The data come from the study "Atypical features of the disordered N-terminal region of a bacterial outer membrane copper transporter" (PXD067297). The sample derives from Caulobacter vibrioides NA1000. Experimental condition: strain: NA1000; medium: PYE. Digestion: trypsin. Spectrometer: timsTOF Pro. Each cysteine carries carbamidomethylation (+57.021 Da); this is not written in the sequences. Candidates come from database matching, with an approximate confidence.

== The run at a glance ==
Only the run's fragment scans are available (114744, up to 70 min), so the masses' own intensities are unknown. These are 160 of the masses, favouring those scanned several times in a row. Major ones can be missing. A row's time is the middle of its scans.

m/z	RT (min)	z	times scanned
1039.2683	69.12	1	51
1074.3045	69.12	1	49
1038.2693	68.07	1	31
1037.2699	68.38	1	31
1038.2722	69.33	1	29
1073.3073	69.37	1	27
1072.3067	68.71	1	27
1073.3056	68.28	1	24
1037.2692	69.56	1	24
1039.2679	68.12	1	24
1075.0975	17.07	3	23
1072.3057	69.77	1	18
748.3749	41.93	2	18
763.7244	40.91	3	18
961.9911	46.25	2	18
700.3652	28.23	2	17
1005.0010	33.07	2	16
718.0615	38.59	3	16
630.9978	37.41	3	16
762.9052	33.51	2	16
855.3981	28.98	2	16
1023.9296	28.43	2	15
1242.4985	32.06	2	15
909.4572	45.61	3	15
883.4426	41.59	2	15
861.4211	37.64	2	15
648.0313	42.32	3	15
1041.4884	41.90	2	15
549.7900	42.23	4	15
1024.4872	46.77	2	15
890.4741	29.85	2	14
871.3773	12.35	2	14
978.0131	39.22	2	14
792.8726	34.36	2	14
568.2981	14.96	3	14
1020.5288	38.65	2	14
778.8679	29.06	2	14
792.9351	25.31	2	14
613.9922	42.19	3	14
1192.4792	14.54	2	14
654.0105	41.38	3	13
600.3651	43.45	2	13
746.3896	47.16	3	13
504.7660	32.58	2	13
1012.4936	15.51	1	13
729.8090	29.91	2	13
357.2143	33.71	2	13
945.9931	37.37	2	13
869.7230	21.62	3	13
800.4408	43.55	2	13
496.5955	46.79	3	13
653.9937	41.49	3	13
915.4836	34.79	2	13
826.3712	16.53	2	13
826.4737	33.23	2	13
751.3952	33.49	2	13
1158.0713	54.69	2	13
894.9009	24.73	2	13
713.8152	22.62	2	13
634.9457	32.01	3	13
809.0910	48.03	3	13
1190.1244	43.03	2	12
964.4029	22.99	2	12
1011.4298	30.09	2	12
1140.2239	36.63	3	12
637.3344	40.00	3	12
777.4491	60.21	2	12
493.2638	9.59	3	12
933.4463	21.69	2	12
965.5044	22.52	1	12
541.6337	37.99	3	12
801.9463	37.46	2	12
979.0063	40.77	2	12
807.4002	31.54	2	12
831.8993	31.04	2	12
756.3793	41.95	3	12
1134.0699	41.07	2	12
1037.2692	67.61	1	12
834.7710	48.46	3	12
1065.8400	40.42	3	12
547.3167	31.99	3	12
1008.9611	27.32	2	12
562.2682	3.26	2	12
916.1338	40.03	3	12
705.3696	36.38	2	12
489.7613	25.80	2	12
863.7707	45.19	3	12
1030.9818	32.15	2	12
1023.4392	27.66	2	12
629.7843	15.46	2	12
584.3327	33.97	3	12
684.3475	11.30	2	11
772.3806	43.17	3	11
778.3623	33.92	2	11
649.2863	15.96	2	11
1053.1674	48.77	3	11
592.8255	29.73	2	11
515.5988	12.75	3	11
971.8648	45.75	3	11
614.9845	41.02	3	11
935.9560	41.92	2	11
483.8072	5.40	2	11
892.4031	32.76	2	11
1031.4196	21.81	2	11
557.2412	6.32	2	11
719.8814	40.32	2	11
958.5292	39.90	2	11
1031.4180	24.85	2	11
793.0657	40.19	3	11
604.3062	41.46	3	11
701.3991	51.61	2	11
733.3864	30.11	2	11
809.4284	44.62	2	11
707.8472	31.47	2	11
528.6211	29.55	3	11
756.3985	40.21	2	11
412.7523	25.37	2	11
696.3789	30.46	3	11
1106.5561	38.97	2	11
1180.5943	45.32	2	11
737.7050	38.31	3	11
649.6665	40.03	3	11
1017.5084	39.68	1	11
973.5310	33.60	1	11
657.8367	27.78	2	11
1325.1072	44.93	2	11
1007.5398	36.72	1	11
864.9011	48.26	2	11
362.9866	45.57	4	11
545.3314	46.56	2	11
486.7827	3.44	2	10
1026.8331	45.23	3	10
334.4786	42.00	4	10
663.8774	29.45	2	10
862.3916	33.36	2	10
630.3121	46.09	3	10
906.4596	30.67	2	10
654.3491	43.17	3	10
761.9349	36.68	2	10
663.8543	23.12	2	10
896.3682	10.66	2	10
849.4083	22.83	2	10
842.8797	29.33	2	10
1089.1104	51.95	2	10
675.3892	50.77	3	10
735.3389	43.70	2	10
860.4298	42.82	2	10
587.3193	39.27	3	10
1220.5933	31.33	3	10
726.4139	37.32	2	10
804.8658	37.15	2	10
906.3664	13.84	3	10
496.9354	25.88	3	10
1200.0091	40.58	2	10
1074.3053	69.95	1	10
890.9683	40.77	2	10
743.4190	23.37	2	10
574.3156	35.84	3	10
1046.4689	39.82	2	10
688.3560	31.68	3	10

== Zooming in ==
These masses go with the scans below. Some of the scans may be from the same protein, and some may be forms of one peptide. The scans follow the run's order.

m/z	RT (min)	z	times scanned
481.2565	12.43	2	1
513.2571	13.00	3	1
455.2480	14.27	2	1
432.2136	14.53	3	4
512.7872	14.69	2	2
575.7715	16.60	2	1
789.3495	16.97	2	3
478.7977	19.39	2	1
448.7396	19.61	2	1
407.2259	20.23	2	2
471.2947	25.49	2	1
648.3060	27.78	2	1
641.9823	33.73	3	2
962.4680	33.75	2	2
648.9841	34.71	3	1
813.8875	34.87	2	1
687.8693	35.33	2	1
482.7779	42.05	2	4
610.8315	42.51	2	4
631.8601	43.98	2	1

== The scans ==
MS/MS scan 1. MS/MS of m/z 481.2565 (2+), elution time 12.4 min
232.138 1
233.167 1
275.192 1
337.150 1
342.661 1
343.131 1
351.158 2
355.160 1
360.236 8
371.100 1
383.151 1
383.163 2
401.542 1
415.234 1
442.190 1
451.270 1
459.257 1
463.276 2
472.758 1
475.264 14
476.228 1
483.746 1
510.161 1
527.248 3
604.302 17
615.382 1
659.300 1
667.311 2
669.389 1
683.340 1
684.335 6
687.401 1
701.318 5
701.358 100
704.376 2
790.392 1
Peaks accounted for: y2 at 232.14, a2 at 233.17, y3 at 360.24, y4 at 475.26, PEDKG internal at 527.25, y5 at 604.30, y6-H2O at 683.34, y6-NH3 at 684.34, y6 at 701.36
Top candidate: FIPEDKGR
Reliability: near certain
Competing matches: none
Protein: DNA topoisomerase 1 (topA, A0A0H3CA12)

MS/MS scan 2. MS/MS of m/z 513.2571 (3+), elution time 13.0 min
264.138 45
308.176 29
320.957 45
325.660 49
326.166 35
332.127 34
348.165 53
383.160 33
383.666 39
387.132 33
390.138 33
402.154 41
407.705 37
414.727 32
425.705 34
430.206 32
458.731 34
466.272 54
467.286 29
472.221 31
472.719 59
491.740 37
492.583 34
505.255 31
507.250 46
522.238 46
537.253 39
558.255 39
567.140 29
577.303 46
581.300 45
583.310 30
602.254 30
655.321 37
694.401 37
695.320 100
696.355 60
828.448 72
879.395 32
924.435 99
Peaks accounted for: b6(2+) at 348.17, b4 at 430.21, y4 at 466.27, b8(2+) at 472.22, parent-H2O(3+) at 507.25, b5 at 558.26, y5-H2O at 577.30, b6 at 695.32, y6 at 696.36
Top candidate: SRADQHFTEPPPR
Reliability: near certain
Competing matches: none
Protein: DNA topoisomerase 1 (topA, A0A0H3CA12)

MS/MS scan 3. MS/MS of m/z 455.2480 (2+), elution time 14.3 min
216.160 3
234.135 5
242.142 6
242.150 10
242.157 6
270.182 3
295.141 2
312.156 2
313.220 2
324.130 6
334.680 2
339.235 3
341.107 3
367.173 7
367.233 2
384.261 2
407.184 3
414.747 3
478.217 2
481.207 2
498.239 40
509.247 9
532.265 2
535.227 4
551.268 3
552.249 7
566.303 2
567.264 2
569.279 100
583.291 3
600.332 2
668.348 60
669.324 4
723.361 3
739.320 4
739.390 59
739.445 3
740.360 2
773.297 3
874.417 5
Peaks accounted for: none
Top candidate: none found

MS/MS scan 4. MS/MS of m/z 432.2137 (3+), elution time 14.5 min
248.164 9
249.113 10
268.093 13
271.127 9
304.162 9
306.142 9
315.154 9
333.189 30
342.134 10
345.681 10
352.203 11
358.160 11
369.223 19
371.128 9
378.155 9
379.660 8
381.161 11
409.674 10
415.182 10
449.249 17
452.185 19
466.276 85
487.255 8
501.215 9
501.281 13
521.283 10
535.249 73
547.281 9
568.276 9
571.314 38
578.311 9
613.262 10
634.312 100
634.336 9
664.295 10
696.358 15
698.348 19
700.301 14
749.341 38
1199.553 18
Compared with scan 2, the neutral mass is about 243.13 Da lighter. Shared peaks include that scan's y4 and y6. Moved by the same mass: that scan's b6 to 452.19 (b4 here).
Peaks accounted for: y3-NH3 at 352.20, y3 at 369.22, b7(2+) at 415.18, y4-NH3 at 449.25, b4 at 452.19, y4 at 466.28, y6 at 696.36, b6 at 700.30
Top candidate: ADQHFTEPPPR
Reliability: very likely
Competing matches: none
Protein: DNA topoisomerase 1 (topA, A0A0H3CA12)

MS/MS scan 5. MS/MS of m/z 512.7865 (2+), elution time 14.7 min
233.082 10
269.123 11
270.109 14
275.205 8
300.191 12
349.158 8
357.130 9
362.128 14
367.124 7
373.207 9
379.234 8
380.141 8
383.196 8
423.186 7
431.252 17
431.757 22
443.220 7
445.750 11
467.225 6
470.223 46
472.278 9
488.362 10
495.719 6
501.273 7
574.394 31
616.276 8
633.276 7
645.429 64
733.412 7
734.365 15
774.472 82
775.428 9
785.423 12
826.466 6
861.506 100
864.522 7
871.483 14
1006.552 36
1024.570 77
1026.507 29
Peaks accounted for: y2 at 275.21, SLV internal at 300.19, b3-H2O at 362.13, y7-NH3(2+) at 379.23, b3 at 380.14, y8(2+) at 431.25, y5 at 574.39, b6-H2O at 633.28, y6 at 645.43, y7 at 774.47, y8 at 861.51, parent at 1024.57
Top candidate: YSEASLVKK
Reliability: near certain
Competing matches: none
Protein: DNA topoisomerase 1 (topA, A0A0H3CA12)

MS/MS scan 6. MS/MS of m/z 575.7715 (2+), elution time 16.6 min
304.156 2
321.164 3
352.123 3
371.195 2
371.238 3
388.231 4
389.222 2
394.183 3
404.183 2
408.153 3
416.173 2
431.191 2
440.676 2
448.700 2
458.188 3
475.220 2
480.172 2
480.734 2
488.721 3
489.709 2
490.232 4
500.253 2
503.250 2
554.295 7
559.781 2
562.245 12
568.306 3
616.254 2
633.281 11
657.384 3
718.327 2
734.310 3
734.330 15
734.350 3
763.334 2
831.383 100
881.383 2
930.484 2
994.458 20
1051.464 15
Peaks accounted for: y2 at 304.16, y3-NH3 at 416.17, y8-H2O(2+) at 488.72, b5-H2O at 500.25, y4 at 562.25, y5-NH3 at 616.25, y5 at 633.28, b7 at 718.33, y6 at 734.33, y7 at 831.38, y8 at 994.46, y9 at 1051.46
Top candidate: VGYPTAEEER
Reliability: near certain
Competing matches: none
Protein: AAA-family ATPase (CCNA_02917, A0A0H3CBU4)

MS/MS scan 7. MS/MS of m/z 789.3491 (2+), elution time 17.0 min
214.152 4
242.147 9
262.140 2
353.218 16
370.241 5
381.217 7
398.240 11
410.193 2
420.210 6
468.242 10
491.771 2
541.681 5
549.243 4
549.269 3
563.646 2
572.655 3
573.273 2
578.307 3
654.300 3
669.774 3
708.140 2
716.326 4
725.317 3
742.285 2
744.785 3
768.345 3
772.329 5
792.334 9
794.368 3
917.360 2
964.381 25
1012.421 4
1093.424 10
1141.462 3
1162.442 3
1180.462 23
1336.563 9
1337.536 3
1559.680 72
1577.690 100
Peaks accounted for: a2 at 214.15, b2 at 242.15, y2 at 262.14, a4 at 370.24, b4-NH3 at 381.22, b4 at 398.24, y4 at 420.21, b5-NH3 at 468.24, y5 at 549.24, b7-NH3 at 654.30, y15-H2O(2+) at 716.33, y15(2+) at 725.32, b8-H2O at 768.35, y8 at 792.33, y10 at 964.38, b11-NH3 at 1012.42, y11 at 1093.42, b12-NH3 at 1141.46, y12-H2O at 1162.44, y12 at 1180.46, y14 at 1336.56, parent at 1577.69
Top candidate: QLGVSEGDGDAESADK
Reliability: near certain
Competing matches: none
Protein: DNA topoisomerase 1 (topA, A0A0H3CA12)

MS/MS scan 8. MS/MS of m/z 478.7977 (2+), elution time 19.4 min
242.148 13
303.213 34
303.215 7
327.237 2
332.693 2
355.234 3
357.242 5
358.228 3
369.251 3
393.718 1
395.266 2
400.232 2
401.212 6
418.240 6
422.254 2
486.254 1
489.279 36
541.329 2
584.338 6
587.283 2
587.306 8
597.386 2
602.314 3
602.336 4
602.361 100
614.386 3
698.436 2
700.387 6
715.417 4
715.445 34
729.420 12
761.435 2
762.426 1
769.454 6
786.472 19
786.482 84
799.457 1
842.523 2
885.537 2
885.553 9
Peaks accounted for: b3 at 242.15, y2 at 303.21, a4 at 327.24, b4 at 355.23, y6(2+) at 358.23, AILA internal at 369.25, y3-H2O at 400.23, y3-NH3 at 401.21, y3 at 418.24, y4 at 489.28, y5 at 602.36, y6 at 715.45, y7-NH3 at 769.45, y7 at 786.48, y8 at 885.55
Top candidate: AVAILADKR
Reliability: near certain
Competing matches: none
Protein: DNA topoisomerase 1 (topA, A0A0H3CA12)

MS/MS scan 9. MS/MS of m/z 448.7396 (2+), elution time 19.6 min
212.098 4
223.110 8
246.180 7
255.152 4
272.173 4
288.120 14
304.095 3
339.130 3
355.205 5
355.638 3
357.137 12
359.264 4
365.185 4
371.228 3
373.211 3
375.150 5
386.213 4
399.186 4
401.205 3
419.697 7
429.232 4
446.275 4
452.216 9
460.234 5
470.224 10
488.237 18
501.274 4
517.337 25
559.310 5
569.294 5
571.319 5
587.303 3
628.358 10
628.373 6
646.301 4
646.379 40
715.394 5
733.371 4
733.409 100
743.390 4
Against scan 5, this peptide measures about 128.09 Da lighter. Moved by the same mass: that scan's y6 to 517.34 (y5 here), y7 to 646.38 (y6 here), y8 to 733.41 (y7 here).
Peaks accounted for: a2 at 223.11, y2 at 246.18, SEA internal at 288.12, y3 at 359.26, ASLV internal at 371.23, SEAS internal at 375.15, EASL internal at 401.21, y5 at 517.34, y6-H2O at 628.37, y6 at 646.38, y7-H2O at 715.39, y7 at 733.41
Top candidate: YSEASLVK
Reliability: near certain
Competing matches: none
Protein: DNA topoisomerase 1 (topA, A0A0H3CA12)

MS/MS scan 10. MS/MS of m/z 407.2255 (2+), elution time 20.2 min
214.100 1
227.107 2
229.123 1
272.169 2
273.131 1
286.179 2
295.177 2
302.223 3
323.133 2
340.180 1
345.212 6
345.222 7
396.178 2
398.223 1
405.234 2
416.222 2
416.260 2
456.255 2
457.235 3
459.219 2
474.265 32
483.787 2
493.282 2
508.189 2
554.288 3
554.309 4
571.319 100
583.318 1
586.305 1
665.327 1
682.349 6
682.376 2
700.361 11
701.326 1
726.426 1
Peaks accounted for: y4-NH3(2+) at 229.12, b3 at 340.18, y3 at 345.22, parent-H2O(2+) at 398.22, y4-H2O at 456.26, y4-NH3 at 457.24, y4 at 474.27, y5-NH3 at 554.29, y5 at 571.32, y6-H2O at 682.35, y6 at 700.36
Top candidate: LEPELGR
Reliability: near certain
Competing matches: none
Protein: DNA topoisomerase 1 (topA, A0A0H3CA12)

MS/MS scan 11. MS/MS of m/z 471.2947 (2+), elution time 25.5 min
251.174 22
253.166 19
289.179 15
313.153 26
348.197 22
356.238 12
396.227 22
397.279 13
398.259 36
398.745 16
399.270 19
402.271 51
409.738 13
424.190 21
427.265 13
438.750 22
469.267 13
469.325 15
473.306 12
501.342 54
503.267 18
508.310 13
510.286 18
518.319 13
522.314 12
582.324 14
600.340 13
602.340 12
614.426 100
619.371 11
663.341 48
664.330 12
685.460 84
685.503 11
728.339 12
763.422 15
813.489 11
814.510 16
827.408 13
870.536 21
Peaks accounted for: y5(2+) at 251.17, ALVL internal at 397.28, y8-NH3(2+) at 398.75, y4 at 402.27, y9-NH3(2+) at 427.27, y5 at 501.34, y6 at 614.43, y7 at 685.46, y9 at 870.54
Top candidate: AGQALVLAAK
Reliability: near certain
Competing matches: none
Protein: AAA-family ATPase (CCNA_02917, A0A0H3CBU4)

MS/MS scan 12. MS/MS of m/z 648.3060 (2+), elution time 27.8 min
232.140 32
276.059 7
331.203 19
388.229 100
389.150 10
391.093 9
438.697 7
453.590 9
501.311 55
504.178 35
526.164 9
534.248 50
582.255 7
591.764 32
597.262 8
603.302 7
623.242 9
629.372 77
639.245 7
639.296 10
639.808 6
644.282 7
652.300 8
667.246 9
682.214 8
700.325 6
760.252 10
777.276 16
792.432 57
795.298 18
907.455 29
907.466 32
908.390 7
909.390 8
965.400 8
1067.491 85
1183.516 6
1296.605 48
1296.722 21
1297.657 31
Peaks accounted for: none
Top candidate: not identified

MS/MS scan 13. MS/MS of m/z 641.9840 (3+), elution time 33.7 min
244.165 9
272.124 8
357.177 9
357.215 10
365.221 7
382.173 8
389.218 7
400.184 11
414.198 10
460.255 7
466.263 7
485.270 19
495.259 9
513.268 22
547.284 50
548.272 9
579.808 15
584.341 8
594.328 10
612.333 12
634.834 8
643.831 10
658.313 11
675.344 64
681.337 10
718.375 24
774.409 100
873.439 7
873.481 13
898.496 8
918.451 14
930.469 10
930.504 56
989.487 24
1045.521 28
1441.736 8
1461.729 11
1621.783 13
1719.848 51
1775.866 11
Peaks accounted for: y2 at 244.17, y7 at 718.38, y9 at 918.45, y10 at 989.49, y16 at 1719.85
Top candidate: FGPYVEELAAEGSSDKPK
Reliability: very likely
Competing matches: none
Protein: DNA topoisomerase 1 (topA, A0A0H3CA12)

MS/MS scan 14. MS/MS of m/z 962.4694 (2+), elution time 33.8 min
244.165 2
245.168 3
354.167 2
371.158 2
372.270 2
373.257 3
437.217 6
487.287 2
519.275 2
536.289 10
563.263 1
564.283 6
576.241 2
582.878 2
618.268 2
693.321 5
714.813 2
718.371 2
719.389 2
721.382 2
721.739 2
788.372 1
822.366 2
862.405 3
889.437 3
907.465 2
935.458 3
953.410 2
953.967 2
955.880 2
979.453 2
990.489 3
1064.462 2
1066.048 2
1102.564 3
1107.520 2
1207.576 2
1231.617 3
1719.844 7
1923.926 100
The same neutral mass as scan 13, in a different charge state and at about the same time. Shared peaks include scan 13's y2, y7 and y16.
Peaks accounted for: y2 at 244.17, y4 at 487.29, a5 at 536.29, b5 at 564.28, b6 at 693.32, y7 at 718.37, b7 at 822.37, b8 at 935.46, parent-NH3(2+) at 953.97, y11 at 1102.56, y12 at 1231.62, y16 at 1719.84, parent at 1923.93
Top candidate: FGPYVEELAAEGSSDKPK
Reliability: very likely
Competing matches: none
Protein: DNA topoisomerase 1 (topA, A0A0H3CA12)

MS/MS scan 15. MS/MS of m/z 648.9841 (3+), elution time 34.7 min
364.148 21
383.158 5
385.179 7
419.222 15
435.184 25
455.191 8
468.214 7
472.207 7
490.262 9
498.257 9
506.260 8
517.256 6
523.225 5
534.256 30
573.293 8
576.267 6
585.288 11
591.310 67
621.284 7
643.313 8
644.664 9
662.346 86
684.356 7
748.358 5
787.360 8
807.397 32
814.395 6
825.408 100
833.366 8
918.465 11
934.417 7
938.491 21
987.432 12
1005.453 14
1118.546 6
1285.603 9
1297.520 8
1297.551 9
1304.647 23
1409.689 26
Peaks accounted for: none
Top candidate: none found
Several fragments fit a peptide of similar m/z: AEYAVSPDTAIYATATGNK (3+, m/z 648.31): b3 at 364.15, y4 at 419.22, y5 at 490.26, b5 at 534.26, y6 at 591.31, b6 at 621.28, y7 at 662.35, y8 at 825.41, b8 at 833.37, b9 at 934.42, y9 at 938.49, b10 at 1005.45, y14 at 1409.69

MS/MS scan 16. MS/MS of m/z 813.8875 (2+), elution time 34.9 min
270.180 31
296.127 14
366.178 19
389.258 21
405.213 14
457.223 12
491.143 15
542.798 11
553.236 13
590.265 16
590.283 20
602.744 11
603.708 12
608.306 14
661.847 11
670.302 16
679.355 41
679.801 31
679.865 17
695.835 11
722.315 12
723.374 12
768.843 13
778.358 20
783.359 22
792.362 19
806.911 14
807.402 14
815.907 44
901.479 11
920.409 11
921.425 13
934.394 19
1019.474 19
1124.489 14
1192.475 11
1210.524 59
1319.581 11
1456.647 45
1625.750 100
Peaks accounted for: b3 at 270.18, AVFS internal at 405.21, y11-H2O(2+) at 553.24, y6 at 590.28, y13-H2O(2+) at 670.30, b8 at 807.40, y9 at 921.43, b10-H2O at 1019.47, y12 at 1210.52, y14 at 1456.65
Top candidate: VAVFSSDTVMDAEGAK
Reliability: very likely
Competing matches: none
Protein: Replication restart protein PriA (priA, A0A0H3C3D4)

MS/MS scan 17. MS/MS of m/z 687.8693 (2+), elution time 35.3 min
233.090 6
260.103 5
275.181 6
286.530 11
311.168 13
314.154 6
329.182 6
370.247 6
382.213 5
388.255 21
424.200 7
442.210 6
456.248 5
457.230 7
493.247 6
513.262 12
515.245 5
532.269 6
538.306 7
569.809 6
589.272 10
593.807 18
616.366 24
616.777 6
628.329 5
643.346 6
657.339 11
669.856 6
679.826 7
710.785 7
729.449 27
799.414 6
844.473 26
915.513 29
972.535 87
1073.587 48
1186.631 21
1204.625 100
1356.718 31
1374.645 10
Peaks accounted for: y3-H2O at 370.25, y3 at 388.26, b5-H2O at 442.21, DIVE internal at 457.23, y11-H2O(2+) at 593.81, y5 at 616.37, y12-H2O(2+) at 643.35, y6 at 729.45, y7 at 844.47, y8 at 915.51, y9 at 972.54, y10 at 1073.59, y11 at 1204.63
Top candidate: AVMTGADIVELQK
Reliability: near certain
Competing matches: none
Protein: AAA-family ATPase (CCNA_02917, A0A0H3CBU4)

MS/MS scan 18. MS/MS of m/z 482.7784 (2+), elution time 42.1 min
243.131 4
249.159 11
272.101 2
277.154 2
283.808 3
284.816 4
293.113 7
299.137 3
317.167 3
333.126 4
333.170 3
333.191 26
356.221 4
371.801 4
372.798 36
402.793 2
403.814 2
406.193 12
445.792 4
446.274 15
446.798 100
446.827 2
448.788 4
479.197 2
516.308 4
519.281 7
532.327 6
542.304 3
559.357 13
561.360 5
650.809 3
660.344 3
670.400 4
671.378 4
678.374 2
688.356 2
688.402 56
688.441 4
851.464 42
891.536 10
Peaks accounted for: EL internal at 243.13, a2 at 249.16, b2 at 277.15, YE internal at 293.11, y2 at 333.19, b3 at 406.19, y3 at 446.27, b4 at 519.28, y4 at 559.36, y5-NH3 at 671.38, y5 at 688.40, y6 at 851.46
Top candidate: LYELIWK
Reliability: near certain
Competing matches: none
Protein: DNA topoisomerase 1 (topA, A0A0H3CA12)

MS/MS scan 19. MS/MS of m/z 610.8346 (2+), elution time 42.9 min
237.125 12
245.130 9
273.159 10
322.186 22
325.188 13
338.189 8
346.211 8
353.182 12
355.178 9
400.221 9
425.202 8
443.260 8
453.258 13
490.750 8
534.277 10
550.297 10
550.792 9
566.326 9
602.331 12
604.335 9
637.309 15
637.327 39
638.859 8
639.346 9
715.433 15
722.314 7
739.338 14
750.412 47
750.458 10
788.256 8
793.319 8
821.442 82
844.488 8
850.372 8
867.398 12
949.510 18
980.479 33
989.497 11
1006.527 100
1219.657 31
Peaks accounted for: y2 at 322.19, b4 at 400.22, y4 at 550.30, b6-H2O at 566.33, y5 at 637.33, y6 at 750.41, y7 at 821.44, y8 at 949.51, y9-NH3 at 989.50, y9 at 1006.53
Top candidate: TLGQALSLDFR
Reliability: near certain
Competing matches: none
Protein: AAA-family ATPase (CCNA_02917, A0A0H3CBU4)

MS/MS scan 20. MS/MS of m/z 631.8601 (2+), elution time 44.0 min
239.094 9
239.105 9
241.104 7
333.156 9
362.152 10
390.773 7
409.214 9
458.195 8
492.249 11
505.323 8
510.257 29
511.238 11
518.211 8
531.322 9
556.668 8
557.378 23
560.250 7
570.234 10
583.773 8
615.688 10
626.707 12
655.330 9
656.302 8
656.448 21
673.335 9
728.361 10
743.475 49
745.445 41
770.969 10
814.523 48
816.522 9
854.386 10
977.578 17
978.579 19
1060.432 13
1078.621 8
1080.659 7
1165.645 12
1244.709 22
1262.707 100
Peaks accounted for: y5 at 557.38, y6 at 656.45, y7 at 743.48, y8 at 814.52, y9 at 977.58, y9 iso1 at 978.58, y10 at 1078.62, y11 at 1165.65, parent at 1262.71
Top candidate: PSTYASVLGVLR
Reliability: near certain
Competing matches: none
Protein: DNA topoisomerase 1 (topA, A0A0H3CA12)

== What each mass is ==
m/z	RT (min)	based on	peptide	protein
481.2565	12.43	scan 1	FIPEDKGR	topA
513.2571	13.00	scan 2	SRADQHFTEPPPR	topA
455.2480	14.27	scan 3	unassigned	-
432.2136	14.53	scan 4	ADQHFTEPPPR	topA
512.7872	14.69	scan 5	YSEASLVKK	topA
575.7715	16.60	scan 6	VGYPTAEEER	AAA-family ATPase (A0A0H3CBU4)
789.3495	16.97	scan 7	QLGVSEGDGDAESADK	topA
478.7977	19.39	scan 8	AVAILADKR	topA
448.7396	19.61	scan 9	YSEASLVK	topA
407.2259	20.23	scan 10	LEPELGR	topA
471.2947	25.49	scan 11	AGQALVLAAK	AAA-family ATPase (A0A0H3CBU4)
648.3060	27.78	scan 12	unassigned	-
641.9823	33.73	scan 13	FGPYVEELAAEGSSDKPK	topA
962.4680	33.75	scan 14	FGPYVEELAAEGSSDKPK	topA
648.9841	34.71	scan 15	unassigned	-
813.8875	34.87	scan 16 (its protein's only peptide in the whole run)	VAVFSSDTVMDAEGAK	priA (rests on one peptide)
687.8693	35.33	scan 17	AVMTGADIVELQK	AAA-family ATPase (A0A0H3CBU4)
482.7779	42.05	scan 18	LYELIWK	topA
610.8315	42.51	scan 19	TLGQALSLDFR	AAA-family ATPase (A0A0H3CBU4)
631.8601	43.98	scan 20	PSTYASVLGVLR	topA

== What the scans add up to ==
- Scans 1, 2, 4, 5, 7, 8, 9, 10, 13, 14, 18 and 20: 11 peptides of DNA topoisomerase 1 (topA, A0A0H3CA12). These scans cover residues 366-379, 452-473, 482-493, 505-512, 631-646, 665-682 and 754-762 of its 899 residues.
- Scans 6, 11, 17 and 19: 4 peptides of AAA-family ATPase (CCNA_02917, A0A0H3CBU4). These scans cover residues 66-76, 187-196, 212-224 and 268-277 of its 335 residues.